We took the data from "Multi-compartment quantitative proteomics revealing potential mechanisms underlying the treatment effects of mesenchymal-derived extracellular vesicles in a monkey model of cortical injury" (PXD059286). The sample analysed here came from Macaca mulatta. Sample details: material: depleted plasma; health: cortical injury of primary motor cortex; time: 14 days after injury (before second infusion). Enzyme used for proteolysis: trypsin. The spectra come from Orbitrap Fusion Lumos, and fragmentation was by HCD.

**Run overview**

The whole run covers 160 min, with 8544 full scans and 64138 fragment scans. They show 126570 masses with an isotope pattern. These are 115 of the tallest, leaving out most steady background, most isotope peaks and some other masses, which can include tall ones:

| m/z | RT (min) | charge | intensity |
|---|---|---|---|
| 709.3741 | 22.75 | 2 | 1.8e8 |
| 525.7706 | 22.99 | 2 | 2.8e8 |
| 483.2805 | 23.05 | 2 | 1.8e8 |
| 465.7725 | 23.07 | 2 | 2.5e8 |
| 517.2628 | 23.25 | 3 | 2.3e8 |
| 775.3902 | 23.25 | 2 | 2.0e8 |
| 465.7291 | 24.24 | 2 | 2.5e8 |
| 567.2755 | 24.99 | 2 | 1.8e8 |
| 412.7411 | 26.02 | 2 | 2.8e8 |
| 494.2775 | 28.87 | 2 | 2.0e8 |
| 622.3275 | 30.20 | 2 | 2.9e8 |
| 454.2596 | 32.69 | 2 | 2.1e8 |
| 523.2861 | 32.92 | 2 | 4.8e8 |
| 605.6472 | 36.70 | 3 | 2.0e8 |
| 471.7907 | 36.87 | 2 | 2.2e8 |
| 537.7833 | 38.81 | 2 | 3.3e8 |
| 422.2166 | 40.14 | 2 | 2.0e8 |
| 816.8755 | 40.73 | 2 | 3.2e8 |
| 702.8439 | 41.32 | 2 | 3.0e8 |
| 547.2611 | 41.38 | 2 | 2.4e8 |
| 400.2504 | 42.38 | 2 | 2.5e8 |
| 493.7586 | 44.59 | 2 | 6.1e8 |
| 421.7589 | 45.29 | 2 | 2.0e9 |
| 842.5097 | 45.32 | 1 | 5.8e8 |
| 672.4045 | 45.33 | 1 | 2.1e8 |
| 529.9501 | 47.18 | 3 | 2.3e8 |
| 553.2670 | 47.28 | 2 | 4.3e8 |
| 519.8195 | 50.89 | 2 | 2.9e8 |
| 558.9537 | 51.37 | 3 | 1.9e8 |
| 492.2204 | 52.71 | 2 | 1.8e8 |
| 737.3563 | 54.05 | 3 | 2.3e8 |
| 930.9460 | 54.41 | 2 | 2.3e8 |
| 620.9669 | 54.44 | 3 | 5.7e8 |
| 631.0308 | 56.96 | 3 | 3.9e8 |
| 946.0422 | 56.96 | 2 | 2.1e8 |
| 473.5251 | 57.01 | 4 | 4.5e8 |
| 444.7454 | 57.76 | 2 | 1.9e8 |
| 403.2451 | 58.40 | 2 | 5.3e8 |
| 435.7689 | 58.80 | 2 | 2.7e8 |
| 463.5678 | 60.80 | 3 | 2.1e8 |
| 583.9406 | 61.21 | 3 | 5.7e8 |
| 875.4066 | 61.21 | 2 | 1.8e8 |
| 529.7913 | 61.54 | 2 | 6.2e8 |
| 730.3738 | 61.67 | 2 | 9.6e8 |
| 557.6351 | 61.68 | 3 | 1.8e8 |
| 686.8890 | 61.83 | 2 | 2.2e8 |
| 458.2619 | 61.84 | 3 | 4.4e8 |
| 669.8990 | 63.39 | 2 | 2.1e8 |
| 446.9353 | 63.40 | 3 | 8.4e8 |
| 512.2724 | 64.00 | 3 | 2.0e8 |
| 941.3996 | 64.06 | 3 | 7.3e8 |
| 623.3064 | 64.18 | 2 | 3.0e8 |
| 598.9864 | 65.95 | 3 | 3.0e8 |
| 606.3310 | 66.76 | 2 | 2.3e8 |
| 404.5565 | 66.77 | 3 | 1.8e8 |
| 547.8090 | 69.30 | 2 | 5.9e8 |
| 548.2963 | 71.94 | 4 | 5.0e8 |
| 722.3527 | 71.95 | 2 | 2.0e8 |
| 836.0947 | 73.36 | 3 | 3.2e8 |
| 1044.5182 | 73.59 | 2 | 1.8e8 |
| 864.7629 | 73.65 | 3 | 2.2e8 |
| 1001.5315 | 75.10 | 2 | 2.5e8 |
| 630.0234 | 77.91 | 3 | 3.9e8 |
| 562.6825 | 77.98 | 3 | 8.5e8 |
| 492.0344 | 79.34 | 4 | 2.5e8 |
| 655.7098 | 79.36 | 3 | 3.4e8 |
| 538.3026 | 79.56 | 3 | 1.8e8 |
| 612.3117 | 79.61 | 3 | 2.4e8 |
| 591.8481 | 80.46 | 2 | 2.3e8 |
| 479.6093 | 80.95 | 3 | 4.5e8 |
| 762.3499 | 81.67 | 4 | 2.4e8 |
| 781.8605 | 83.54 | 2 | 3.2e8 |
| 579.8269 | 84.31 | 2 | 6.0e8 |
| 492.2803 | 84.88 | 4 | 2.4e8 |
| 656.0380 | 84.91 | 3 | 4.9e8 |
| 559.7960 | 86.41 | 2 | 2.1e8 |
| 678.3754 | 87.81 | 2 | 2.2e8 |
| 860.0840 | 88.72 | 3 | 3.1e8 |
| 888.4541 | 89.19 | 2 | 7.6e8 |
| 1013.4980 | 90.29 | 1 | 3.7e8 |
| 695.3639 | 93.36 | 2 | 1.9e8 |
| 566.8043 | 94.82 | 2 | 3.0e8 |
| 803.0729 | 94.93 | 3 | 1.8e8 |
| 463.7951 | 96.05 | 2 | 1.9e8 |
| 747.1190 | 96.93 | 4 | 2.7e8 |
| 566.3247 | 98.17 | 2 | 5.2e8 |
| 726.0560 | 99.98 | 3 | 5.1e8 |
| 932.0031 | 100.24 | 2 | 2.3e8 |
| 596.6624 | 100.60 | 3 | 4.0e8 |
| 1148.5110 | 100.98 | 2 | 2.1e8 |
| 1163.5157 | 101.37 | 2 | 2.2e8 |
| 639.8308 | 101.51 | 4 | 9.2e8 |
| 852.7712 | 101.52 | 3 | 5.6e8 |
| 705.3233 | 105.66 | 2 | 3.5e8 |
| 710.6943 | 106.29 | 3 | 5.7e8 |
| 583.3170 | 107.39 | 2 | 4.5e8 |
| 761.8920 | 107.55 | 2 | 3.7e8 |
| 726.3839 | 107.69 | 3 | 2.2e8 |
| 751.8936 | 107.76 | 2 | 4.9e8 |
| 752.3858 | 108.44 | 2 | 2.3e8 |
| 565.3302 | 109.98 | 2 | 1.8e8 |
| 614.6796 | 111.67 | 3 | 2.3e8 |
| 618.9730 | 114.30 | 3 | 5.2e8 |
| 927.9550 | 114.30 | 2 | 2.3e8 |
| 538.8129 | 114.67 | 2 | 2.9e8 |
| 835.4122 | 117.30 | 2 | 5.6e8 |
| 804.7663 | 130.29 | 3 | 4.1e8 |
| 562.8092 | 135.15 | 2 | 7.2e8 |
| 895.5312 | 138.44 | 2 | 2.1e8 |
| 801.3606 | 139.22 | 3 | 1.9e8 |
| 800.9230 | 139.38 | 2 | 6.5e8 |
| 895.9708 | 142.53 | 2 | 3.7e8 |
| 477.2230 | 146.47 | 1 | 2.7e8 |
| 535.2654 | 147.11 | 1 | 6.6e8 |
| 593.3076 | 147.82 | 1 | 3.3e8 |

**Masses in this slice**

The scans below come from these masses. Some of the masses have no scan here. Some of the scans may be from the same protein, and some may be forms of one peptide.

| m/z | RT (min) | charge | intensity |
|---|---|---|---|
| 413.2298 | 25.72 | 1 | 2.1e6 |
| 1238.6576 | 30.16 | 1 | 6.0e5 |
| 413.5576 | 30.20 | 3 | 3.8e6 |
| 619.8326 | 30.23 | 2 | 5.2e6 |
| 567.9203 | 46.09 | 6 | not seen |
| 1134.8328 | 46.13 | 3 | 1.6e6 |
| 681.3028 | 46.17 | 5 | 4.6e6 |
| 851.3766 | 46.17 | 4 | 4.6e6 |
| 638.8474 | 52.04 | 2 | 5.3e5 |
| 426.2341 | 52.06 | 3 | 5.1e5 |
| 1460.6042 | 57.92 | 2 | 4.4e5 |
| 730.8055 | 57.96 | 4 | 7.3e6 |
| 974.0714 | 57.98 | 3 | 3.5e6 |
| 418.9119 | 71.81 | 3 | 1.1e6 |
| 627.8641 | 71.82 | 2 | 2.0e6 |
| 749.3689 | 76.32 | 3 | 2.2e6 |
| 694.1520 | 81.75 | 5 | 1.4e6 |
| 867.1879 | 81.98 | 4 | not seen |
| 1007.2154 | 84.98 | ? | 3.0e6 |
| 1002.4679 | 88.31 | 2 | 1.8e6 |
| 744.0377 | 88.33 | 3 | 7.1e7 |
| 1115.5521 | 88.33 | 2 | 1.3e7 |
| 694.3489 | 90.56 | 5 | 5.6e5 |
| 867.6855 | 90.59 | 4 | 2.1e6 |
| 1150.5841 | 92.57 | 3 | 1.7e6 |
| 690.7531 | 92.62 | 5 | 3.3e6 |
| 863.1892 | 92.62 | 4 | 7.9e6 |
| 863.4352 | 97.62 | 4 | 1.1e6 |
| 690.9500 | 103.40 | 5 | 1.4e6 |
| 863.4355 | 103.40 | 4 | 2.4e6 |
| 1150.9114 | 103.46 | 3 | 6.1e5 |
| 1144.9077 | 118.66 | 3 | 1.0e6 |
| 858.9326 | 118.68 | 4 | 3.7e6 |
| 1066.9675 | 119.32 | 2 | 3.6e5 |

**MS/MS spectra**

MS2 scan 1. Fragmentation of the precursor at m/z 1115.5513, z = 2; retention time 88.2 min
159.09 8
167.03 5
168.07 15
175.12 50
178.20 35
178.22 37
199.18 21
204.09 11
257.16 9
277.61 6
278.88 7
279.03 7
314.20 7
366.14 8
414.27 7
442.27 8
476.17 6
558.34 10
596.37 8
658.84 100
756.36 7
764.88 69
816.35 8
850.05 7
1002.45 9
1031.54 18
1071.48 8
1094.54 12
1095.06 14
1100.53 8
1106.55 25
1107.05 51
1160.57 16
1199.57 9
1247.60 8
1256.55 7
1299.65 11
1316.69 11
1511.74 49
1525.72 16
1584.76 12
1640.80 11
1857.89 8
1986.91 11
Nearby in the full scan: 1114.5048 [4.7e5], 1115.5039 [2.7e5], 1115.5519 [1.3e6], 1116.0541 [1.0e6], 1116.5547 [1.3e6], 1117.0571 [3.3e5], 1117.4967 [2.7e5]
Peptide: IISGAMEPDREYYFGQVVR
Chance of being right: 99%
Peak assignments: 658.84 (y10^2) | 764.88 (y12^2) | 1107.05 (p-NH3^2) | 175.12 (y1) | 1511.74 (y12-NH3) | 1106.55 (p-H2O^2) | 199.18 (a2) | 1031.54 (y8) | 1160.57 (y9) | 1525.72 (b13) | 1640.80 (y13-NH3) | 1299.65 (y10-NH3) | 1986.91 (y17-NH3) | 1316.69 (y10) | 558.34 (y5) | 1199.57 (b11) | 257.16 (y2-NH3) | 1002.45 (y17^2) | 442.27 (b5) | 756.36 (y12-NH3^2) | 314.20 (b3)

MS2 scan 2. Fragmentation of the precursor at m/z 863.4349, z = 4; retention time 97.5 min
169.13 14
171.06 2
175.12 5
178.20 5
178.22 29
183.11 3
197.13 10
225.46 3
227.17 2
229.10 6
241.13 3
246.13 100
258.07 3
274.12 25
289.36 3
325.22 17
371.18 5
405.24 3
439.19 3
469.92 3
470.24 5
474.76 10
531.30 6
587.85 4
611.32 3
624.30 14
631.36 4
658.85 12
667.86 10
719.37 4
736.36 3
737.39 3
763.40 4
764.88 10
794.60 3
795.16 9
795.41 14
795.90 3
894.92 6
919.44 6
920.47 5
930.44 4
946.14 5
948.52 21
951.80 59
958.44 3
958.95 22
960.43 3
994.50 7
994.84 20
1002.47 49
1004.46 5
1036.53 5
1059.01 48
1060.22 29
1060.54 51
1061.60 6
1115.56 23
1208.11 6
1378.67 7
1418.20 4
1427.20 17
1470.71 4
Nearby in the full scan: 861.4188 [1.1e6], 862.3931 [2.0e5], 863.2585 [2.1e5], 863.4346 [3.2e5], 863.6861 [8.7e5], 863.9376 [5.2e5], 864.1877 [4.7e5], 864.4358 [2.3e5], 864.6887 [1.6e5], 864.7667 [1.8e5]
Compared with scan 1, this peptide measures about 1220.62 Da heavier. The peaks in common include scan 1's y1, y10^2, y12^2 and y17^2.
Peptide: C[+57.0215]LPVKPPEN[+0.9840]GKIISGAMEPDREYYFGQVVR
Chance of being right: 95%
Peak assignments: 246.13 (a2) | 951.80 (y25^3) | 1002.47 (y17^2) | 1059.01 (y18^2) | 274.12 (b2) | 1115.56 (y19^2) | 958.95 (y16^2) | 994.84 (y26^3 isotope) | 1427.20 (y25^2) | 325.22 (int PVK) | 169.13 (int PV-CO) | 795.41 (y28^4 isotope) | 624.30 (int PPEN[+0.9840]GK) | 658.85 (y10^2) | 764.88 (y12^2) | 667.86 (b12^2) | 197.13 (int PV) | 795.16 (y28^4) | 994.50 (y26^3) | 1378.67 (y24^2) | 1208.11 (y21^2) | 919.44 (y24^3) | 894.92 (y14^2) | 1036.53 (b9) | 470.24 (b4) | 175.12 (y1) | 371.18 (b3) | 930.44 (y15^2) | 1418.20 (y25-H2O^2) | 611.32 (b11^2)

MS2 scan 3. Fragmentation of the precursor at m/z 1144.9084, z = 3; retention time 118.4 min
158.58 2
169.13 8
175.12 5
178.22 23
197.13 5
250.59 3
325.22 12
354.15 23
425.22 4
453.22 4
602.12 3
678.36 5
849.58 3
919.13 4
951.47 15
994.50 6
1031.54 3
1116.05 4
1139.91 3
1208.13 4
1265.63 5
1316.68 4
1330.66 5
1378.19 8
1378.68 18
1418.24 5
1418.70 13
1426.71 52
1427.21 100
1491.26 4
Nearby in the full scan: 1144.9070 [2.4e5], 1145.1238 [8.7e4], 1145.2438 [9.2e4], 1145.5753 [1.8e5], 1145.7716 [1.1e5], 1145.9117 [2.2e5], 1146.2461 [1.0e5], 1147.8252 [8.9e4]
Peptide: C[+39.9949]LPVKPPENGKIISGAMEPDREYYFGQVVR
Chance of being right: 40%
Peak assignments: 1427.21 (y25^2 isotope) | 1426.71 (y25^2) | 354.15 (b3) | 325.22 (int PVK) | 1378.19 (y24^2) | 678.36 (b6) | 175.12 (y1) | 453.22 (b4) | 1208.13 (y21^2) | 1316.68 (b12) | 1031.54 (y8)

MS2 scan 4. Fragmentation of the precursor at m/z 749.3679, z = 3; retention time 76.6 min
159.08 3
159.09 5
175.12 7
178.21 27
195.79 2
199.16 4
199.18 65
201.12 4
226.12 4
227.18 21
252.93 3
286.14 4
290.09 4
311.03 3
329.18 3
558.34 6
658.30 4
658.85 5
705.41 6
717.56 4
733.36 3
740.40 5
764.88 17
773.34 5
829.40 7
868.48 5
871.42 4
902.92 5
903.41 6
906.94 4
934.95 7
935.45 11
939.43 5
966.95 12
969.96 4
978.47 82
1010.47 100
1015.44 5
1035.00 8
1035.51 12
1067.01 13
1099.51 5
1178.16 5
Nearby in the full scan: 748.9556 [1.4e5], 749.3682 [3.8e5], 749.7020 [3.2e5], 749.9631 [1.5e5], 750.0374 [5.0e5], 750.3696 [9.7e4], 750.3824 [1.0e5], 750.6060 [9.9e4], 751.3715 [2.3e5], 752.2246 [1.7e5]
Against scan 1, the neutral mass is about 15.99 Da heavier. Shared peaks include scan 1's y1, y5, y10^2 and y12^2. Moved by the same mass, divided by the ion's charge: scan 1's y17^2 to 1010.47.
Peptide: IISGAM[+15.9949]EPDREYYFGQVVR
Chance of being right: 99%
Peak assignments: 1010.47 (y17^2) | 978.47 (y17-CH4SO^2) | 199.18 (a2) | 227.18 (b2) | 764.88 (y12^2) | 1067.01 (y18^2) | 1035.51 (y18-CH4SO^2 isotope) | 966.95 (y16^2) | 935.45 (y16-CH4SO^2 isotope) | 1035.00 (y18-CH4SO^2) | 829.40 (y13^2) | 934.95 (y16-CH4SO^2) | 175.12 (y1) | 558.34 (y5) | 658.85 (y10^2) | 902.92 (y14^2) | 201.12 (int IS) | 329.18 (int ISGA)

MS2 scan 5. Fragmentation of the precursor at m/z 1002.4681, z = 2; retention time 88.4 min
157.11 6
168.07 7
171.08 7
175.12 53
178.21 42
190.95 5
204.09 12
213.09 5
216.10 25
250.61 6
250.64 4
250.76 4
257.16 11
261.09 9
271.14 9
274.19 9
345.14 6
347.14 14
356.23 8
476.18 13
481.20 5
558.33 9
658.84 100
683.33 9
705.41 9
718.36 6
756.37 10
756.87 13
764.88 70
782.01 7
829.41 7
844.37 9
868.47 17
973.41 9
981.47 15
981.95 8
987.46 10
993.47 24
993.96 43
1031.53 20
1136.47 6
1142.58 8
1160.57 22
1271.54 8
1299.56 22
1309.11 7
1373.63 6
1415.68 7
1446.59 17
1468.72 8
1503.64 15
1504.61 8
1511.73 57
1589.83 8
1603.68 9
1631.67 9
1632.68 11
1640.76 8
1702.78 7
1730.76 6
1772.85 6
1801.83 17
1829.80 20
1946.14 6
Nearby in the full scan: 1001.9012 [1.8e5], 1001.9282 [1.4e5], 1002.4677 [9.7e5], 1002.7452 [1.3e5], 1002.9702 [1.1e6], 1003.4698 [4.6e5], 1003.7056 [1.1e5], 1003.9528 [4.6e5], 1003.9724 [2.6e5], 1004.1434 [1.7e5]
Against scan 1, the neutral mass is about 226.17 Da lighter. The two peak together, so the shorter may have broken off the longer in the ion source. The peaks in common include that scan's y1, y5, y8, y9, y10^2 and y12^2. Moved by the same mass: scan 1's b5 to 216.10 (b3 here), b11 to 973.41 (b9 here).
Peptide: SGAMEPDREYYFGQVVR
Chance of being right: 99%
Peak assignments: 658.84 (y10^2) | 764.88 (y12^2) | 1511.73 (y12-NH3) | 175.12 (y1) | 993.96 (p-NH3^2) | 216.10 (b3) | 993.47 (p-H2O^2) | 1160.57 (y9) | 1829.80 (b16) | 1031.53 (y8) | 868.47 (y7) | 1446.59 (b12) | 1801.83 (a16) | 1503.64 (b13) | 347.14 (b4) | 476.18 (b5) | 756.87 (y12-NH3^2 isotope) | 1632.68 (b14 isotope) | 257.16 (y2-NH3) | 756.37 (y12-NH3^2) | 705.41 (y6) | 261.09 (int ME) | 973.41 (b9) | 558.33 (y5) | 274.19 (y2) | 1603.68 (a14) | 844.37 (b8) | 1631.67 (b14) | 1640.76 (y13-NH3) | 356.23 (y3-NH3) | 1142.58 (y9-H2O) | 829.41 (y13^2) | 1136.47 (b10) | 1730.76 (b15) | 157.11 (y1-H2O) | 213.09 (int PD)

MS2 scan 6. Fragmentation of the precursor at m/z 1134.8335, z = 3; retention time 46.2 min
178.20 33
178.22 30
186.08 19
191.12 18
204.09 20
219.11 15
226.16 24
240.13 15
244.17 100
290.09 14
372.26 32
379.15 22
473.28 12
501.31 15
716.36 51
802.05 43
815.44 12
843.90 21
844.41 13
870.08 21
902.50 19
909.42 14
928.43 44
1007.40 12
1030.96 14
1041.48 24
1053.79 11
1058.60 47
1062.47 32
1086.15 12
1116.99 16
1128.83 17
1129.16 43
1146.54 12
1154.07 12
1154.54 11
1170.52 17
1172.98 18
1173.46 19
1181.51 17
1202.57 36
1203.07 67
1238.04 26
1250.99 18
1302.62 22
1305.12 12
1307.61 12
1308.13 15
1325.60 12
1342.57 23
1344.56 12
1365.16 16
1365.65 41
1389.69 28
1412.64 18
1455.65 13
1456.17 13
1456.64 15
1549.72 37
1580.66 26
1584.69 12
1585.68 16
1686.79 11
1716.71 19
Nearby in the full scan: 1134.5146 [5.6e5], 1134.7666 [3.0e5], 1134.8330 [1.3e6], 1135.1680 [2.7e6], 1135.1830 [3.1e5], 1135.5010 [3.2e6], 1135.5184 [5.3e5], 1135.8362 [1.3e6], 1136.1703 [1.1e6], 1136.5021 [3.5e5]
Peptide: FAC[+57.0215]NSGYKIEGDNEMHC[+57.0215]SEDGVWSKEKPK
Chance of being right: 99%
Peak assignments: 244.17 (y2) | 1058.60 (y9) | 1129.16 (p-NH3^3) | 1549.72 (y13) | 372.26 (y3) | 1389.69 (y12) | 1238.04 (y21^2) | 226.16 (y2-H2O) | 1041.48 (b9) | 1342.57 (b12) | 379.15 (b3) | 843.90 (y14^2) | 1716.71 (b15) | 902.50 (y7) | 1250.99 (b22^2) | 1172.98 (y20-NH3^2) | 191.12 (a2) | 1128.83 (p-H2O^3) | 1181.51 (y20^2) | 1170.52 (b10) | 1116.99 (y19^2) | 1585.68 (b14) | 1456.64 (b13) | 501.31 (y4) | 219.11 (b2) | 909.42 (y15^2) | 1030.96 (y17^2) | 1455.65 (y25^2) | 1007.40 (b17^2) | 1686.79 (y14)

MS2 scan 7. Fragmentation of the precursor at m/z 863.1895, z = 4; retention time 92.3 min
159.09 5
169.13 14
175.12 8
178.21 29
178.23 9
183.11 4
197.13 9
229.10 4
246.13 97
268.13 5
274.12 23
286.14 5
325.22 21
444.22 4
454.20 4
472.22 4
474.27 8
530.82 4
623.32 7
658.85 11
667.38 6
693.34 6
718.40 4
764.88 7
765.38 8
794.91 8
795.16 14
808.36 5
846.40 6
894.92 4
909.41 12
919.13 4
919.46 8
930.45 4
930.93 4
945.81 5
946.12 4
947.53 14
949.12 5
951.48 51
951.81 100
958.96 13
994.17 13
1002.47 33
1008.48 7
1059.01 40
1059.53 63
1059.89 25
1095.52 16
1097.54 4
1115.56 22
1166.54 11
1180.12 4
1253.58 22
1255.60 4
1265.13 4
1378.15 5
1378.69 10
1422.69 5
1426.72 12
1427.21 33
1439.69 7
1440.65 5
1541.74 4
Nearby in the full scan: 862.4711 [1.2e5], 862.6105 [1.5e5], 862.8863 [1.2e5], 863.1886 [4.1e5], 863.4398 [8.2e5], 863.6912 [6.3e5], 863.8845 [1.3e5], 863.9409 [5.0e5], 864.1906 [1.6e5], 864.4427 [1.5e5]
Against scan 2, this peptide measures about 0.98 Da lighter. Recurring here: that scan's y10^2, y12^2, y14^2, y15^2, y16^2, y17^2, y18^2 and y19^2. Moved by the same mass, divided by the ion's charge: that scan's b12^2 to 667.38, y24^3 to 919.13, y25^2 to 1426.72, y25^3 to 951.48, y26^3 to 994.17.
Peptide: C[+57.0215]LPVKPPENGKIISGAMEPDREYYFGQVVR
Chance of being right: 99%
Peak assignments: 951.81 (y25^3 isotope) | 246.13 (a2) | 1059.53 (b28^3) | 951.48 (y25^3) | 1059.01 (y18^2) | 1427.21 (y25^2 isotope) | 1002.47 (y17^2) | 274.12 (b2) | 1115.56 (y19^2) | 325.22 (int PVK) | 169.13 (int PV-CO) | 795.16 (y28^4 isotope) | 958.96 (y16^2) | 994.17 (y26^3) | 1426.72 (y25^2) | 658.85 (y10^2) | 197.13 (int PV) | 794.91 (y28^4) | 175.12 (y1) | 765.38 (y12^2 isotope) | 764.88 (y12^2) | 623.32 (int PPENGK) | 667.38 (b12^2) | 894.92 (y14^2) | 919.13 (y24^3) | 930.45 (y15^2) | 1265.13 (y22^2)

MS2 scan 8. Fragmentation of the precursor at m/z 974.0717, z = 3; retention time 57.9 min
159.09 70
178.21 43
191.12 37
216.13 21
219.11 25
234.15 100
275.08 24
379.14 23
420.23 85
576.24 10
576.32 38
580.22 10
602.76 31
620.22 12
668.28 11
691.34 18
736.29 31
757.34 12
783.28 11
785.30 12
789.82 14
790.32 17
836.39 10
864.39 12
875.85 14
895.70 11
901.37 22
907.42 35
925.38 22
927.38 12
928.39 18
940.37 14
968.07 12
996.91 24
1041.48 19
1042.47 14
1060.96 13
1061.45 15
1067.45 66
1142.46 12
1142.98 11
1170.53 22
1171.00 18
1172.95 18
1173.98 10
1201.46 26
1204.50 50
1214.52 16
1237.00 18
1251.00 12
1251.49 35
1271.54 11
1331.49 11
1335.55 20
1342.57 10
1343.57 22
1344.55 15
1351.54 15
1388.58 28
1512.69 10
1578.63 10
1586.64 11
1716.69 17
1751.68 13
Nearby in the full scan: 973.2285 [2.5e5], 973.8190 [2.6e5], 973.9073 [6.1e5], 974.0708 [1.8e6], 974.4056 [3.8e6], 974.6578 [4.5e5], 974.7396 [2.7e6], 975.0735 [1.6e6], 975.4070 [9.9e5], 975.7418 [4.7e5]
Relative to scan 6, this peptide measures about 482.29 Da lighter. The peaks in common include scan 6's b2, b3, b9, b10, b12, b15 and b22^2. Moved by the same mass: that scan's y7 to 420.23 (y3 here), y9 to 576.32 (y5 here), y12 to 907.42 (y8 here), y13 to 1067.45 (y9 here), y14 to 1204.50 (y10 here).
Peptide: FAC[+57.0215]NSGYKIEGDNEMHC[+57.0215]SEDGVWSK
Chance of being right: 99%
Peak assignments: 234.15 (y2) | 420.23 (y3) | 159.09 (imm W) | 1067.45 (y9) | 1204.50 (y10) | 576.32 (y5) | 191.12 (a2) | 907.42 (y8) | 602.76 (y10^2) | 1201.46 (b21^2) | 219.11 (b2) | 996.91 (y17^2) | 275.08 (int C[+57.0215]N) | 379.14 (b3) | 1170.53 (b10) | 901.37 (y23^3) | 216.13 (y2-H2O) | 1335.55 (y11) | 1041.48 (b9) | 691.34 (y6) | 928.39 (b8) | 1172.95 (b20^2) | 1171.00 (y20^2) | 1716.69 (b15) | 790.32 (y13^2 isotope) | 1214.52 (y21^2) | 1351.54 (y23^2) | 875.85 (y15^2) | 940.37 (y16^2) | 789.82 (y13^2) | 1060.96 (y18^2) | 927.38 (b16^2) | 620.22 (b6-NH3) | 968.07 (p-H2O^3) | 1251.00 (b22^2) | 1271.54 (y22^2) | 668.28 (y11^2) | 783.28 (b7-NH3) | 1578.63 (y13) | 1342.57 (b12) | 580.22 (b5)

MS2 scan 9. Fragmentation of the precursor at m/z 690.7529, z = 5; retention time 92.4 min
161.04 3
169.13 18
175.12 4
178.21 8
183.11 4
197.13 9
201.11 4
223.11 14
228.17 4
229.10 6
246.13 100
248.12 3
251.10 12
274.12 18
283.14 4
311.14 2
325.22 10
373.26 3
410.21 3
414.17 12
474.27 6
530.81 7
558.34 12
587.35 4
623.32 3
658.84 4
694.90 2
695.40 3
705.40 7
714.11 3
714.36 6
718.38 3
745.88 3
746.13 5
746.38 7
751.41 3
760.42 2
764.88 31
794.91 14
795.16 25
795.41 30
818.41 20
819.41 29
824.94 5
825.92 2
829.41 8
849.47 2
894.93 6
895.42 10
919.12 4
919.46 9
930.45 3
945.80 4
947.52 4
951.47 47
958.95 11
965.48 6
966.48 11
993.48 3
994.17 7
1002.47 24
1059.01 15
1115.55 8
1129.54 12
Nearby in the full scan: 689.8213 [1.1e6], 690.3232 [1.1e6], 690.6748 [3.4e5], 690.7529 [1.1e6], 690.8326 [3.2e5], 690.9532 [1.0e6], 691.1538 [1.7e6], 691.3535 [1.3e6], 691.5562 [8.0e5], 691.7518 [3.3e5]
The same neutral mass as scan 7, at another charge and at about the same time. Recurring here: scan 7's y15^2, y16^2, y17^2, y18^2, y19^2, y24^3, y25^3 and y26^3.
Peptide: C[+57.0215]LPVKPPENGKIISGAMEPDREYYFGQVVR
Chance of being right: 99%
Peak assignments: 246.13 (a2) | 951.47 (y25^3) | 764.88 (y12^2) | 1002.47 (y17^2) | 274.12 (b2) | 169.13 (int PV-CO) | 1059.01 (y18^2) | 558.34 (y5) | 958.95 (y16^2) | 325.22 (int PVK) | 895.42 (y14^2 isotope) | 197.13 (int PV) | 919.46 (y24^3 isotope) | 829.41 (y13^2) | 1115.55 (y19^2) | 994.17 (y26^3) | 705.40 (y6) | 894.93 (y14^2) | 175.12 (y1) | 658.84 (y10^2) | 919.12 (y24^3) | 228.17 (int VK) | 283.14 (int YF-CO) | 623.32 (int PPENGK) | 373.26 (y3) | 695.40 (b6) | 930.45 (y15^2) | 993.48 (y17-H2O^2) | 311.14 (int YF)

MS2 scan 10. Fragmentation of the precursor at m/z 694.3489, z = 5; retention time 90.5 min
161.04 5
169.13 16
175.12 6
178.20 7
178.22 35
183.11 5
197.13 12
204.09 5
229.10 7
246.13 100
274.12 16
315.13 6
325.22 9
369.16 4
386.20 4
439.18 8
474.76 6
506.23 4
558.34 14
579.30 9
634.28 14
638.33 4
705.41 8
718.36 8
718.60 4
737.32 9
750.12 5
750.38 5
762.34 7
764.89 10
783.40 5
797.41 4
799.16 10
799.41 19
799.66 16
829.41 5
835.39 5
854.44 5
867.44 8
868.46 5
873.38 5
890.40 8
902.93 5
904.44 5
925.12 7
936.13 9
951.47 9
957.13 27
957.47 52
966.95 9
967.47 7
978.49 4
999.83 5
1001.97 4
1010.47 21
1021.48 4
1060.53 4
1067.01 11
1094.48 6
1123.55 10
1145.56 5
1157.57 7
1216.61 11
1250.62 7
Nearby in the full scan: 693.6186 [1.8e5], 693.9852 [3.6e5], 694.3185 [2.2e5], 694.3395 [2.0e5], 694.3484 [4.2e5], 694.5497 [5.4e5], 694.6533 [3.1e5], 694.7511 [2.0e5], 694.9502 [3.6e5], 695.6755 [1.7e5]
Peptide: C[+57.0215]LPVKPPEN[+0.9840]GKIISGAM[+15.9949]EPDREYYFGQVVR selected as M+1
Chance of being right: 90%
Peak assignments: 246.13 (a2) | 957.47 (y25^3 isotope) | 957.13 (y25^3) | 1010.47 (y17^2) | 274.12 (b2) | 558.34 (y5) | 1067.01 (y18^2) | 764.89 (y12^2) | 1123.55 (y19^2) | 966.95 (y16^2) | 325.22 (int PVK) | 439.18 (int PPEN[+0.9840]) | 705.41 (y6) | 175.12 (y1) | 868.46 (y7) | 999.83 (y26^3) | 829.41 (y13^2) | 1145.56 (b21-NH3^2) | 902.93 (y14^2)

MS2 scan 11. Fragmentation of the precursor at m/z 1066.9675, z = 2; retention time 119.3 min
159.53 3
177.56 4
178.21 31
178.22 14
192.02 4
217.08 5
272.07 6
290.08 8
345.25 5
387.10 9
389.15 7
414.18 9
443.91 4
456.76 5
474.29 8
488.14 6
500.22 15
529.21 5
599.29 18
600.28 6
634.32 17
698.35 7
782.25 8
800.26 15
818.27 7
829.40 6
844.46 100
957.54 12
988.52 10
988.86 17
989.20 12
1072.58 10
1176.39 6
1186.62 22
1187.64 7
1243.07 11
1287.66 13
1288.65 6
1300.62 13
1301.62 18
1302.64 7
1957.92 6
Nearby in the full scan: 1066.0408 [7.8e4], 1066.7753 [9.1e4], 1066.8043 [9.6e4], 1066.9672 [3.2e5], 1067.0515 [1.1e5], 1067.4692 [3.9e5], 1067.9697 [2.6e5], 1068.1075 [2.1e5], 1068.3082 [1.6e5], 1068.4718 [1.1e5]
Peptide: [-18.0106]-EC[+57.0215]DTDGWTNDIPIC[+57.0215]EVVK
Chance of being right: 50%
Peak assignments: 844.46 (y7) | 1186.62 (y10) | 599.29 (int PIC[+57.0215]EV) | 634.32 (y5) | 500.22 (int PIC[+57.0215]E) | 1287.66 (y11) | 957.54 (y8) | 1072.58 (y9) | 387.10 (b3) | 474.29 (y4) | 290.08 (int C[+57.0215]E) | 698.35 (int PIC[+57.0215]EVV) | 389.15 (int C[+57.0215]EV) | 272.07 (b2) | 488.14 (b4) | 1176.39 (b10) | 345.25 (y3) | 217.08 (int DT)

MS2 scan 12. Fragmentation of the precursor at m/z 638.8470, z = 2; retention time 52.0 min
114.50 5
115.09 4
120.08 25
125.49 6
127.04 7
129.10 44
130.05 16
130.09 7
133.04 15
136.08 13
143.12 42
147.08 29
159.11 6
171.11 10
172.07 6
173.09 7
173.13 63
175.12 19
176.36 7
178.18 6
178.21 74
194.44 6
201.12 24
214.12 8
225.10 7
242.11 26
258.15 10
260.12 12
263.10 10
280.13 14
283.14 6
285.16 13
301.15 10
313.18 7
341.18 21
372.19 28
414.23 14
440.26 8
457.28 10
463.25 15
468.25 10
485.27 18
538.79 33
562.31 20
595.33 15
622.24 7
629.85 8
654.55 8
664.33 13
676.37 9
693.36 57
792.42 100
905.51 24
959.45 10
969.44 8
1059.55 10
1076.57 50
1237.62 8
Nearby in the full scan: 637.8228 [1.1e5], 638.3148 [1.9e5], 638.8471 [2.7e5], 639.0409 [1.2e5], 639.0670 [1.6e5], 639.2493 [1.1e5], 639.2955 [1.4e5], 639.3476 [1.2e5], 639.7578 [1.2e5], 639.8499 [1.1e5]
Peptide: SLGNIVMVC[+57.0215]RK
Chance of being right: 99%
Peak assignments: 792.42 (y6) | 173.13 (a2) | 693.36 (y5) | 1076.57 (y9) | 129.10 (y1-H2O) | 143.12 (int LG-CO) | 538.79 (y9^2) | 372.19 (b4) | 905.51 (y7) | 201.12 (b2) | 562.31 (y4) | 485.27 (b5) | 463.25 (y3) | 133.04 (imm C(cam)) | 595.33 (y10^2) | 285.16 (int LGN) | 171.11 (int LG) | 258.15 (b3) | 1059.55 (y9-NH3) | 468.25 (b5-NH3) | 457.28 (a5) | 629.85 (p-H2O^2) | 130.09 (y1-NH3) | 172.07 (int GN)

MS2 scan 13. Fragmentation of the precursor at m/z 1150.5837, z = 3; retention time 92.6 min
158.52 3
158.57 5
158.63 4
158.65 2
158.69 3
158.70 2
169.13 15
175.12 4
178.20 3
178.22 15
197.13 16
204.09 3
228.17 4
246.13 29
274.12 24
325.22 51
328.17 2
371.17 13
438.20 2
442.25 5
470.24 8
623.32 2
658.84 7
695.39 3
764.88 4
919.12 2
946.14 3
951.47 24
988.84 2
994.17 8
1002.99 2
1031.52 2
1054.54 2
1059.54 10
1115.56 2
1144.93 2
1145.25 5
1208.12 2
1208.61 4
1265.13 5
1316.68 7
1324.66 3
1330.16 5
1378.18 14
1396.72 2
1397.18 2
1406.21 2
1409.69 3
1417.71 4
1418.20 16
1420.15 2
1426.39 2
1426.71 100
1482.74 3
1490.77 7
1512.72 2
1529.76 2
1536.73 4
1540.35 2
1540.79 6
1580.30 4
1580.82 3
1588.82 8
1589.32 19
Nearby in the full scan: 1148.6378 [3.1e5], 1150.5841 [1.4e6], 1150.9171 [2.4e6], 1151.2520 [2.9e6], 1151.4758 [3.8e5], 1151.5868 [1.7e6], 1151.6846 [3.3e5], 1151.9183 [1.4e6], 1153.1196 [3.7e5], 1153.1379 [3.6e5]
Same neutral mass as scan 7, at another charge and at about the same time. Recurring here: that scan's b2, y1, y10^2, y12^2, y19^2, y22^2 and y25^2.
Peptide: C[+57.0215]LPVKPPENGKIISGAMEPDREYYFGQVVR
Chance of being right: 90%
Peak assignments: 1426.71 (y25^2) | 325.22 (int PVK) | 246.13 (a2) | 274.12 (b2) | 1589.32 (y28^2 isotope) | 1418.20 (y25-NH3^2) | 197.13 (int PV) | 169.13 (int PV-CO) | 1378.18 (y24^2) | 371.17 (b3) | 1059.54 (y28^3) | 1588.82 (y28^2) | 470.24 (b4) | 1490.77 (y26^2) | 658.84 (y10^2) | 1316.68 (y10) | 442.25 (a4) | 1265.13 (y22^2) | 175.12 (y1) | 1417.71 (y25-H2O^2) | 1580.30 (b28-NH3^2) | 1208.61 (y21^2 isotope) | 764.88 (y12^2) | 228.17 (int VK) | 695.39 (b6) | 1031.52 (y8) | 623.32 (int PPENGK) | 1208.12 (y21^2) | 1115.56 (y19^2) | 438.20 (int PPEN)

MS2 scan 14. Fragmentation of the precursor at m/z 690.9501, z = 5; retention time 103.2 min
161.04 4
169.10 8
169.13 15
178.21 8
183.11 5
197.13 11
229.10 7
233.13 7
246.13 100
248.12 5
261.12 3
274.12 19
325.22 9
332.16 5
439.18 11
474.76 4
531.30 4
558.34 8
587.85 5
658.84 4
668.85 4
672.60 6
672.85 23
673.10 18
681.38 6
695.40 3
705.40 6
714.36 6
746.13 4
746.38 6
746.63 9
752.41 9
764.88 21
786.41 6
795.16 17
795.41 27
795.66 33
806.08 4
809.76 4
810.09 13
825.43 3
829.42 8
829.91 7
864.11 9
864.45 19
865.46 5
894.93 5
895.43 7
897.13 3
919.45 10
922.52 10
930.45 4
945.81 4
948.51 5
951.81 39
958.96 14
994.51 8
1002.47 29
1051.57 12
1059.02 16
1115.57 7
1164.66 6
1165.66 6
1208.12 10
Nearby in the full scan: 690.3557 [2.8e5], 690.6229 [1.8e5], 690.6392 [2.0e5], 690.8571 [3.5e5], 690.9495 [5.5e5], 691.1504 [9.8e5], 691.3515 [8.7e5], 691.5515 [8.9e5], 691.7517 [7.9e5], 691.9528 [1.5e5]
The same neutral mass as scan 2, in a different charge state, but 6 min later. The peaks in common include that scan's y16^2, y17^2, y18^2, y19^2, y21^2, y24^3, y25^3 and y26^3.
Peptide: C[+57.0215]LPVKPPEN[+0.9840]GKIISGAMEPDREYYFGQVVR
Chance of being right: 90%
Peak assignments: 246.13 (a2) | 951.81 (y25^3) | 1002.47 (y17^2) | 764.88 (y12^2) | 274.12 (b2) | 1059.02 (y18^2) | 169.13 (int PV-CO) | 958.96 (y16^2) | 197.13 (int PV) | 439.18 (int PPEN[+0.9840]) | 919.45 (y24^3) | 1208.12 (y21^2) | 325.22 (int PVK) | 994.51 (y26^3) | 558.34 (y5) | 1115.57 (y19^2) | 895.43 (y14^2 isotope) | 894.93 (y14^2) | 658.84 (y10^2) | 930.45 (y15^2) | 695.40 (b6)

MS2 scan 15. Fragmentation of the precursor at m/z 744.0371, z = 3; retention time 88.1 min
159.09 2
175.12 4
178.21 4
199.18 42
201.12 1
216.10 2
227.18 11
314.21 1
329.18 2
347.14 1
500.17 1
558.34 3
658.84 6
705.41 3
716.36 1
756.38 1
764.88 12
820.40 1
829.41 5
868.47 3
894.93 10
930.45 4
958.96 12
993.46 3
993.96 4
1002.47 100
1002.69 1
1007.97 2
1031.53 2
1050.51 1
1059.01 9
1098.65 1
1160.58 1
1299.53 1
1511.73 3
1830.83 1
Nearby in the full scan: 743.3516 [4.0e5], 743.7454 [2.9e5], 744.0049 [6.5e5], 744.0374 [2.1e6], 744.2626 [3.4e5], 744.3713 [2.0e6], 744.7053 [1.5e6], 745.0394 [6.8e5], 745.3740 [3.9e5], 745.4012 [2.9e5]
The same neutral mass as scan 1, at another charge and at about the same time. Recurring here: that scan's b3, y1, y5, y8, y9, y10^2, y12^2 and y17^2.
Peptide: IISGAMEPDREYYFGQVVR
Chance of being right: 99%
Peak assignments: 1002.47 (y17^2) | 199.18 (a2) | 958.96 (y16^2) | 764.88 (y12^2) | 227.18 (b2) | 894.93 (y14^2) | 1059.01 (y18^2) | 658.84 (y10^2) | 829.41 (y13^2) | 930.45 (y15^2) | 175.12 (y1) | 993.96 (y17-NH3^2) | 1511.73 (y12-NH3) | 558.34 (y5) | 705.41 (y6) | 868.47 (y7) | 993.46 (y17-H2O^2) | 329.18 (int ISGA) | 216.10 (int SGA) | 1031.53 (y8) | 314.21 (b3) | 820.40 (y13-H2O^2) | 201.12 (int IS) | 1160.58 (y9) | 1050.51 (y18-NH3^2) | 756.38 (y12-NH3^2) | 716.36 (y11^2) | 347.14 (int SGAM)

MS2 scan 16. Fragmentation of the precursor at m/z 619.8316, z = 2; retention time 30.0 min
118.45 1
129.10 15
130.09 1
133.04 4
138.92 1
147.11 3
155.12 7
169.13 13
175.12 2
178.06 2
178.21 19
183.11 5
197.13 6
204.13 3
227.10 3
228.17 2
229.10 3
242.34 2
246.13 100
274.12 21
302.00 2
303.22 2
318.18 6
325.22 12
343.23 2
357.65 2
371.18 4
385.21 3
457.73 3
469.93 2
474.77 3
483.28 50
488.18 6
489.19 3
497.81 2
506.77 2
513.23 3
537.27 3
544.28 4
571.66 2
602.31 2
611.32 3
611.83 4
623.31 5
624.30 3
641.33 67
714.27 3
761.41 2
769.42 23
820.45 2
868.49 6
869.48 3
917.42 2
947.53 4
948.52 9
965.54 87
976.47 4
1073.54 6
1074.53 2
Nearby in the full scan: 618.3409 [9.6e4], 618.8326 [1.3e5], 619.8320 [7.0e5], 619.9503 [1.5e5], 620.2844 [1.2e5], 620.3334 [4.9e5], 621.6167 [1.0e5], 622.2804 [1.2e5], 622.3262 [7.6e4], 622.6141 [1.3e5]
Relative to scan 13, the neutral mass is about 2211.08 Da lighter. Shared peaks include scan 13's b2 and b3. Moved by the same mass, divided by the ion's charge: scan 13's y28^2 to 483.28 (y9^2 here).
Peptide: C[+57.0215]LPVKPPENGK
Chance of being right: 99%
Peak assignments: 246.13 (a2) | 965.54 (y9) | 641.33 (y6) | 483.28 (y9^2) | 769.42 (y7) | 274.12 (b2) | 129.10 (y1-H2O) | 169.13 (int PV-CO) | 325.22 (int PVK) | 948.52 (y9-NH3) | 197.13 (int PV) | 318.18 (y3) | 868.49 (y8) | 623.31 (y6-H2O) | 611.83 (p-NH3^2 isotope) | 947.53 (y9-H2O) | 133.04 (a1) | 544.28 (y5) | 371.18 (b3) | 611.32 (p-NH3^2) | 227.10 (int PE) | 385.21 (y7^2) | 624.30 (y6-NH3) | 147.11 (y1) | 204.13 (y2) | 474.77 (y9-NH3^2) | 1074.53 (b10-H2O) | 228.17 (int VK) | 130.09 (y1-NH3)

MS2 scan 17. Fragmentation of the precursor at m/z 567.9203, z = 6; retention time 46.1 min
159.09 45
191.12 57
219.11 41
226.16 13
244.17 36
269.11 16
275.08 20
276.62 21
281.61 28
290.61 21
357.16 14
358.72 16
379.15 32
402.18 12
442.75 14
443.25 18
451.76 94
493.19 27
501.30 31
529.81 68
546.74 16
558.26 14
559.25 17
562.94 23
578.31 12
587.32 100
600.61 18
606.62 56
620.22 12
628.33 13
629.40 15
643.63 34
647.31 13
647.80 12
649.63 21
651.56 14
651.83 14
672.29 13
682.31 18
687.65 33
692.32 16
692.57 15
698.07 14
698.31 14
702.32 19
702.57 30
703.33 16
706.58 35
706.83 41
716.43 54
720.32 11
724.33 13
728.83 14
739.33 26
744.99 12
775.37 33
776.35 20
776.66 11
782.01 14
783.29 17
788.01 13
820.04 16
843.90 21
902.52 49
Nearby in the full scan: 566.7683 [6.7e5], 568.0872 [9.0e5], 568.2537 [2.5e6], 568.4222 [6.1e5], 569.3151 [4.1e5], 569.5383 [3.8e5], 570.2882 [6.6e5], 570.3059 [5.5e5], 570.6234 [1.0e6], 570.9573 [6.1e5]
Same neutral mass as scan 6, at another charge and at about the same time. Shared peaks include that scan's b2, b3, y2, y4, y7 and y14^2.
Peptide: FAC[+57.0215]NSGYKIEGDNEMHC[+57.0215]SEDGVWSKEKPK
Chance of being right: 99%
Peak assignments: 587.32 (y10^2) | 451.76 (y7^2) | 529.81 (y9^2) | 191.12 (a2) | 606.62 (y15^3) | 716.43 (y6) | 902.52 (y7) | 159.09 (imm W) | 219.11 (b2) | 244.17 (y2) | 775.37 (y13^2) | 687.65 (y17^3) | 379.15 (b3) | 501.30 (y4) | 493.19 (b4) | 562.94 (y14^3) | 649.63 (y16^3) | 843.90 (y14^2) | 275.08 (int C[+57.0215]N) | 443.25 (y7-NH3^2) | 783.29 (b7-NH3) | 358.72 (y6^2) | 269.11 (int MH) | 629.40 (y5) | 442.75 (y7-H2O^2) | 226.16 (y2-H2O) | 788.01 (y20^3) | 744.99 (y19^3) | 620.22 (b6-NH3) | 578.31 (y10-H2O^2)

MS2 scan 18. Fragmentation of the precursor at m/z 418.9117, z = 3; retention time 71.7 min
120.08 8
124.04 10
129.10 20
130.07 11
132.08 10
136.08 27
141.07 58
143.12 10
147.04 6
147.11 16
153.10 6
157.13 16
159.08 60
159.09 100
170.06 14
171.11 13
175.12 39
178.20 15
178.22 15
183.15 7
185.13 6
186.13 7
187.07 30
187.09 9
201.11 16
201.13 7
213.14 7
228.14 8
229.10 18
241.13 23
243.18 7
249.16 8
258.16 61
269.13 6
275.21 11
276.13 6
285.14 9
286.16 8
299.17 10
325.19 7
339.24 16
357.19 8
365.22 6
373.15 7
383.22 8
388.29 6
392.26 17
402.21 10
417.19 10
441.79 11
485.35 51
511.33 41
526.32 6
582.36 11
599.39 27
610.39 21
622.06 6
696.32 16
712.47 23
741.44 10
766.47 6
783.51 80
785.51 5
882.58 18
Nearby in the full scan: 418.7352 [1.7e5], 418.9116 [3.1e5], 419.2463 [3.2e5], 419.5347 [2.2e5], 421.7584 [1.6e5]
Peptide: GEWVALNPLKK
Chance of being right: 99%
Peak assignments: 159.09 (imm W) | 783.51 (y7) | 258.16 (int WV-CO) | 159.08 (a2) | 485.35 (y4) | 187.07 (b2) | 599.39 (y5) | 712.47 (y6) | 129.10 (y1-H2O) | 882.58 (y8) | 392.26 (y7^2) | 157.13 (int AL-CO) | 147.11 (y1) | 339.24 (int PLK) | 171.11 (int VA) | 582.36 (y5-NH3) | 275.21 (y2) | 441.79 (y8^2) | 143.12 (int VA-CO) | 299.17 (int ALN) | 286.16 (int WV) | 357.19 (int WVA) | 228.14 (int LN) | 243.18 (y4^2) | 373.15 (b3) | 185.13 (int AL) | 388.29 (y3) | 526.32 (y9-NH3^2) | 766.47 (y7-NH3)

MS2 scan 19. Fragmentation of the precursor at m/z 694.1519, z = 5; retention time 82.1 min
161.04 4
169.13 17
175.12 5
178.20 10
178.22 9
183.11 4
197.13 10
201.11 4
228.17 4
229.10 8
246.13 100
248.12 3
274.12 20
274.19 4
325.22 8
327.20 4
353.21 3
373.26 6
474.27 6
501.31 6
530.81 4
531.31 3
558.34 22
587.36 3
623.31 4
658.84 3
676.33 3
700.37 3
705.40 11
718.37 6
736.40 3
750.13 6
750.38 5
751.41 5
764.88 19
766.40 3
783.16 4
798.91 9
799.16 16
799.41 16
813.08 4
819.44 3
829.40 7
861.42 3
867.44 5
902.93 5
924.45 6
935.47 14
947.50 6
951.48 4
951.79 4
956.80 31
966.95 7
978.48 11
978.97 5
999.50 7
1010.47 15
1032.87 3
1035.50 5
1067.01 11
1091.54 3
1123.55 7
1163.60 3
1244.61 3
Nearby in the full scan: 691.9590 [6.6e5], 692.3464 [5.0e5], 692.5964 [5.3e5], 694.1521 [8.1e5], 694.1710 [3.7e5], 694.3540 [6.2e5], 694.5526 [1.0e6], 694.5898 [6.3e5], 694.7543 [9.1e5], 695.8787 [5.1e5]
Peptide: C[+57.0215]LPVKPPENGKIISGAM[+15.9949]EPDREYYFGQVVR selected as M+1
Chance of being right: 90%
Alternative assignments: C[+57.0215]LPVKPPEN[+0.9840]GKIISGAM[+15.9949]EPDREYYFGQVVR (confidence 5%)
Peak assignments (first sequence): 246.13 (a2) | 956.80 (y25^3) | 558.34 (y5) | 274.12 (b2) | 764.88 (y12^2) | 169.13 (int PV-CO) | 1010.47 (y17^2) | 1067.01 (y18^2) | 705.40 (y6) | 197.13 (int PV) | 325.22 (int PVK) | 1123.55 (y19^2) | 829.40 (y13^2) | 999.50 (y26^3) | 966.95 (y16^2) | 373.26 (y3) | 501.31 (y4) | 924.45 (y24^3) | 175.12 (y1) | 902.93 (y14^2) | 623.31 (int PPENGK) | 274.19 (y2) | 228.17 (int VK) | 327.20 (int QVV) | 658.84 (y10^2) | 1091.54 (y19-CH4SO^2)

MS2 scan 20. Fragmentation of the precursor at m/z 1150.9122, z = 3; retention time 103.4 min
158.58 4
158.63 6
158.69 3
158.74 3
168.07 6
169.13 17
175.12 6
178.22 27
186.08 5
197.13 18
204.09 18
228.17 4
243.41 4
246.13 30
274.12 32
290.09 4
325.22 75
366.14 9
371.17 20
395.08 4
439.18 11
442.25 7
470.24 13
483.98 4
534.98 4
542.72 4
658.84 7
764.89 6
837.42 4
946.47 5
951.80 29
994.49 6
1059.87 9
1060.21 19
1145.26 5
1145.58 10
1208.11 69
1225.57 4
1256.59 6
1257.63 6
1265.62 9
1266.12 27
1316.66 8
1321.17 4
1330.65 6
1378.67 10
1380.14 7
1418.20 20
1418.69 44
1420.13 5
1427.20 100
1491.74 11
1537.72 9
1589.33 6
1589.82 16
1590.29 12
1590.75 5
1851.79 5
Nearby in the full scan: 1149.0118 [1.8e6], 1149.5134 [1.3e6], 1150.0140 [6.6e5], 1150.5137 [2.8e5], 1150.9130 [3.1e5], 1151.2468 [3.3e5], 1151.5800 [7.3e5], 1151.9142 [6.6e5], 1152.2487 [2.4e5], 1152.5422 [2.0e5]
The same neutral mass as scan 14, in a different charge state and at about the same time. The peaks in common include that scan's b2, y10^2, y12^2 and y21^2.
Peptide: C[+57.0215]LPVKPPEN[+0.9840]GKIISGAMEPDREYYFGQVVR
Chance of being right: 90%
Peak assignments: 1427.20 (y25^2) | 325.22 (int PVK) | 1208.11 (y21^2) | 1418.69 (y25-NH3^2) | 274.12 (b2) | 246.13 (a2) | 1266.12 (y22^2 isotope) | 371.17 (b3) | 1418.20 (y25-H2O^2) | 1060.21 (y28^3 isotope) | 197.13 (int PV) | 169.13 (int PV-CO) | 470.24 (b4) | 439.18 (int PPEN[+0.9840]) | 1378.67 (y24^2) | 1265.62 (y22^2) | 1059.87 (y28^3) | 1316.66 (y10) | 658.84 (y10^2) | 442.25 (a4) | 764.89 (y12^2) | 175.12 (y1) | 1589.33 (y28^2) | 228.17 (int VK)

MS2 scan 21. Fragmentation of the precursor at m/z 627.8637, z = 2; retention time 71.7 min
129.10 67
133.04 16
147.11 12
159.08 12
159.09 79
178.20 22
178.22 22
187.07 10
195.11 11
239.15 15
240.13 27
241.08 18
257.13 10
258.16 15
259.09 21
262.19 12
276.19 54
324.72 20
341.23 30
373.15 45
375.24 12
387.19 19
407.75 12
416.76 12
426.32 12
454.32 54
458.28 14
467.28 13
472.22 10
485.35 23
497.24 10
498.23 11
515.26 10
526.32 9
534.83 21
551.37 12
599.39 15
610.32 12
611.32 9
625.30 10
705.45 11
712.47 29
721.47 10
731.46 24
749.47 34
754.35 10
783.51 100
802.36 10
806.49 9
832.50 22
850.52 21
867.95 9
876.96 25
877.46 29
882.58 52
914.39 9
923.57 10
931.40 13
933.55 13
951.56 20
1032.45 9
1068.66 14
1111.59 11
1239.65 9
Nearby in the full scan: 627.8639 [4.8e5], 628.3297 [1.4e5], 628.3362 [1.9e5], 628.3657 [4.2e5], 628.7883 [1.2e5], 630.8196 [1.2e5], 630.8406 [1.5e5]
Same neutral mass as scan 18, at another charge and at about the same time. The peaks in common include scan 18's b2, b3, y1, y4, y5, y6, y7 and y8.
Peptide: GEWVALNPLKK
Chance of being right: 99%
Peak assignments: 783.51 (y7) | 159.09 (imm W) | 129.10 (y1-H2O) | 882.58 (y8) | 373.15 (b3) | 712.47 (y6) | 485.35 (y4) | 534.83 (y9^2) | 599.39 (y5) | 1068.66 (y9) | 159.08 (a2) | 147.11 (y1) | 187.07 (b2) | 472.22 (b4) | 526.32 (y9-NH3^2)

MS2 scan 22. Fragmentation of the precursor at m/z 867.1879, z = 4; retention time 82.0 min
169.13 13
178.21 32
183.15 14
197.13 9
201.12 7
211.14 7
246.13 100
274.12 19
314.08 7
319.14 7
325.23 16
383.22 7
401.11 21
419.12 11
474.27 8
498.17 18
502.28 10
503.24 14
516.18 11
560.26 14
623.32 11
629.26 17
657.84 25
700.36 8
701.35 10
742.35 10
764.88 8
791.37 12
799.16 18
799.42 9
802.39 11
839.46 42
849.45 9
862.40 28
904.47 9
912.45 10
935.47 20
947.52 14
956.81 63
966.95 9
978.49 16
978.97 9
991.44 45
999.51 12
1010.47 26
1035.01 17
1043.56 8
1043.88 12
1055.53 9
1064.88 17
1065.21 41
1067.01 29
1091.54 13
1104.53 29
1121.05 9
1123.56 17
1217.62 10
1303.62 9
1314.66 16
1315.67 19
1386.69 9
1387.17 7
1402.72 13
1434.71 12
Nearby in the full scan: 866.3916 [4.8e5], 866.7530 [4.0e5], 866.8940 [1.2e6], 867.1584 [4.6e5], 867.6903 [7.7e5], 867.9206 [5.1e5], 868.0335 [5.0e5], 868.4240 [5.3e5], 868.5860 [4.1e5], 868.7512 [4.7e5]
Compared with scan 13, this peptide measures about 15.99 Da heavier. The peaks in common include scan 13's b2 and y12^2. Shifted by that mass, divided by the ion's charge: that scan's y19^2 to 1123.56, y25^2 to 1434.71, y28^3 to 1064.88.
Peptide: C[+57.0215]LPVKPPENGKIISGAM[+15.9949]EPDREYYFGQVVR
Chance of being right: 90%
Peak assignments: 246.13 (a2) | 956.81 (y25^3) | 1065.21 (y28^3 isotope) | 1067.01 (y18^2) | 1010.47 (y17^2) | 274.12 (b2) | 1123.56 (y19^2) | 1035.01 (y18-CH4SO^2) | 1064.88 (y28^3) | 325.23 (int PVK) | 1402.72 (y25-CH4SO^2) | 999.51 (y26^3) | 1434.71 (y25^2) | 623.32 (int PPENGK) | 904.47 (b8-NH3) | 966.95 (y16^2) | 764.88 (y12^2)

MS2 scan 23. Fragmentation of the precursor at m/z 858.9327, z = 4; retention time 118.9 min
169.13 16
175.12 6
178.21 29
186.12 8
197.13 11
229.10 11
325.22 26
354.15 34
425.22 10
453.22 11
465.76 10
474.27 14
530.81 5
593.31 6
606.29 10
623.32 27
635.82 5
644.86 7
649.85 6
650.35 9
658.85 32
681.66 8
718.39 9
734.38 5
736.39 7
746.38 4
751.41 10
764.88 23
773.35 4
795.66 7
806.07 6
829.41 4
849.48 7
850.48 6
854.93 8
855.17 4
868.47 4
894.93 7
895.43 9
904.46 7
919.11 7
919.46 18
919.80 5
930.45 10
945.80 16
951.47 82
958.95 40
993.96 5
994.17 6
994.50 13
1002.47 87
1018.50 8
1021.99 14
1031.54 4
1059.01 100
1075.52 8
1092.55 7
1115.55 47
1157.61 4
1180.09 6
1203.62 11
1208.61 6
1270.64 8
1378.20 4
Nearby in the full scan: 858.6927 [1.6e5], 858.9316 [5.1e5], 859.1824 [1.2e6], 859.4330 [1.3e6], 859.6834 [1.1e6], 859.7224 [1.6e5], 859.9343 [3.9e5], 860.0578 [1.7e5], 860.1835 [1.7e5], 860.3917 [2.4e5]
Against scan 9, this peptide measures about 17.03 Da lighter. The peaks in common include that scan's y14^2, y15^2, y16^2, y17^2, y19^2, y24^3, y25^3 and y26^3.
Peptide: C[+39.9949]LPVKPPENGKIISGAMEPDREYYFGQVVR
Chance of being right: 70%
Peak assignments: 1002.47 (y17^2) | 951.47 (y25^3) | 1115.55 (y19^2) | 958.95 (y16^2) | 354.15 (b3) | 658.85 (b12^2) | 623.32 (int PPENGK) | 325.22 (int PVK) | 764.88 (y12^2) | 169.13 (int PV-CO) | 994.50 (y26^3 isotope) | 1203.62 (b11) | 453.22 (b4) | 197.13 (int PV) | 229.10 (a2) | 425.22 (a4) | 930.45 (y15^2) | 650.35 (b12-NH3^2) | 895.43 (y14^2 isotope) | 1075.52 (b10) | 1018.50 (b9) | 186.12 (int GK) | 919.11 (y24^3) | 894.93 (y14^2) | 904.46 (b8) | 175.12 (y1) | 593.31 (b11-H2O^2) | 994.17 (y26^3) | 649.85 (b12-H2O^2) | 993.96 (y17-NH3^2) | 1378.20 (y24^2) | 1031.54 (y8) | 868.47 (y7) | 829.41 (y13^2)

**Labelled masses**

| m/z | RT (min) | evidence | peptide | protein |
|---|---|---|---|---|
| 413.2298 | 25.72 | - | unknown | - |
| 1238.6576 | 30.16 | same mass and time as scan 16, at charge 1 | C[+57.0215]LPVKPPENGK | CFH |
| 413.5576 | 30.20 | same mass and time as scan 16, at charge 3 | C[+57.0215]LPVKPPENGK | CFH |
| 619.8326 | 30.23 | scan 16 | C[+57.0215]LPVKPPENGK | CFH |
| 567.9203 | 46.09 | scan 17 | FAC[+57.0215]NSGYKIEGDNEMHC[+57.0215]SEDGVWSKEKPK | CFH |
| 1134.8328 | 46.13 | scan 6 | FAC[+57.0215]NSGYKIEGDNEMHC[+57.0215]SEDGVWSKEKPK | CFH |
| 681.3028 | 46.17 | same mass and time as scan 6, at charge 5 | FAC[+57.0215]NSGYKIEGDNEMHC[+57.0215]SEDGVWSKEKPK | CFH |
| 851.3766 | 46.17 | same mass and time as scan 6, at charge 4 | FAC[+57.0215]NSGYKIEGDNEMHC[+57.0215]SEDGVWSKEKPK | CFH |
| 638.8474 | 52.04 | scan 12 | SLGNIVMVC[+57.0215]RK | CFH |
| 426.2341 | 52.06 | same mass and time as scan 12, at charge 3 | SLGNIVMVC[+57.0215]RK | CFH |
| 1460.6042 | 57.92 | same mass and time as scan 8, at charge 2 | FAC[+57.0215]NSGYKIEGDNEMHC[+57.0215]SEDGVWSK | CFH |
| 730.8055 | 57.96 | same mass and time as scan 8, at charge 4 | FAC[+57.0215]NSGYKIEGDNEMHC[+57.0215]SEDGVWSK | CFH |
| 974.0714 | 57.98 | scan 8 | FAC[+57.0215]NSGYKIEGDNEMHC[+57.0215]SEDGVWSK | CFH |
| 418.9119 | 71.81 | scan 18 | GEWVALNPLKK | CFH |
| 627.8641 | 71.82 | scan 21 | GEWVALNPLKK | CFH |
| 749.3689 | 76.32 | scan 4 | IISGAM[+15.9949]EPDREYYFGQVVR | CFH |
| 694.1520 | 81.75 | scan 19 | C[+57.0215]LPVKPPENGKIISGAM[+15.9949]EPDREYYFGQVVR selected as M+1 | CFH |
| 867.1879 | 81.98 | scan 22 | C[+57.0215]LPVKPPENGKIISGAM[+15.9949]EPDREYYFGQVVR | CFH |
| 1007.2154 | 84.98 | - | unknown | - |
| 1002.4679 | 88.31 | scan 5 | SGAMEPDREYYFGQVVR | CFH |
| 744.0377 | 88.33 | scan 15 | IISGAMEPDREYYFGQVVR | CFH |
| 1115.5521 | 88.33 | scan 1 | IISGAMEPDREYYFGQVVR | CFH |
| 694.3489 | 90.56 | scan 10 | C[+57.0215]LPVKPPEN[+0.9840]GKIISGAM[+15.9949]EPDREYYFGQVVR selected as M+1 | CFH |
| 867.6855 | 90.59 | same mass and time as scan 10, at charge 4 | C[+57.0215]LPVKPPEN[+0.9840]GKIISGAM[+15.9949]EPDREYYFGQVVR selected as M+1 | CFH |
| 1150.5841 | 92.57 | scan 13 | C[+57.0215]LPVKPPENGKIISGAMEPDREYYFGQVVR | CFH |
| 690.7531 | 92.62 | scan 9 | C[+57.0215]LPVKPPENGKIISGAMEPDREYYFGQVVR | CFH |
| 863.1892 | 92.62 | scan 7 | C[+57.0215]LPVKPPENGKIISGAMEPDREYYFGQVVR | CFH |
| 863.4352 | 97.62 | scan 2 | C[+57.0215]LPVKPPEN[+0.9840]GKIISGAMEPDREYYFGQVVR | CFH |
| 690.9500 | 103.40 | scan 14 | C[+57.0215]LPVKPPEN[+0.9840]GKIISGAMEPDREYYFGQVVR | CFH |
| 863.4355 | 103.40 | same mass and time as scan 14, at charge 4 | C[+57.0215]LPVKPPEN[+0.9840]GKIISGAMEPDREYYFGQVVR | CFH |
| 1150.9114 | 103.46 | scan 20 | C[+57.0215]LPVKPPEN[+0.9840]GKIISGAMEPDREYYFGQVVR | CFH |
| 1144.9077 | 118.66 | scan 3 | C[+39.9949]LPVKPPENGKIISGAMEPDREYYFGQVVR (only a guess) | CFH, if the peptide is right |
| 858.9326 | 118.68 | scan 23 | C[+39.9949]LPVKPPENGKIISGAMEPDREYYFGQVVR (uncertain) | CFH, if the peptide is right |
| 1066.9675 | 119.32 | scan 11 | [-18.0106]-EC[+57.0215]DTDGWTNDIPIC[+57.0215]EVVK (uncertain) | CFH, if the peptide is right |

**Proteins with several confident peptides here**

- Scans 1, 2, 4, 5, 6, 7, 8, 9, 10, 12, 13, 14, 15, 16, 17, 18, 19, 20, 21 and 22: 8 peptides of Complement factor H (CFH, H9H3P6). These scans cover residues 58-79 and 146-204 of its 1235 residues. Scans 3, 11 and 23 may belong here too.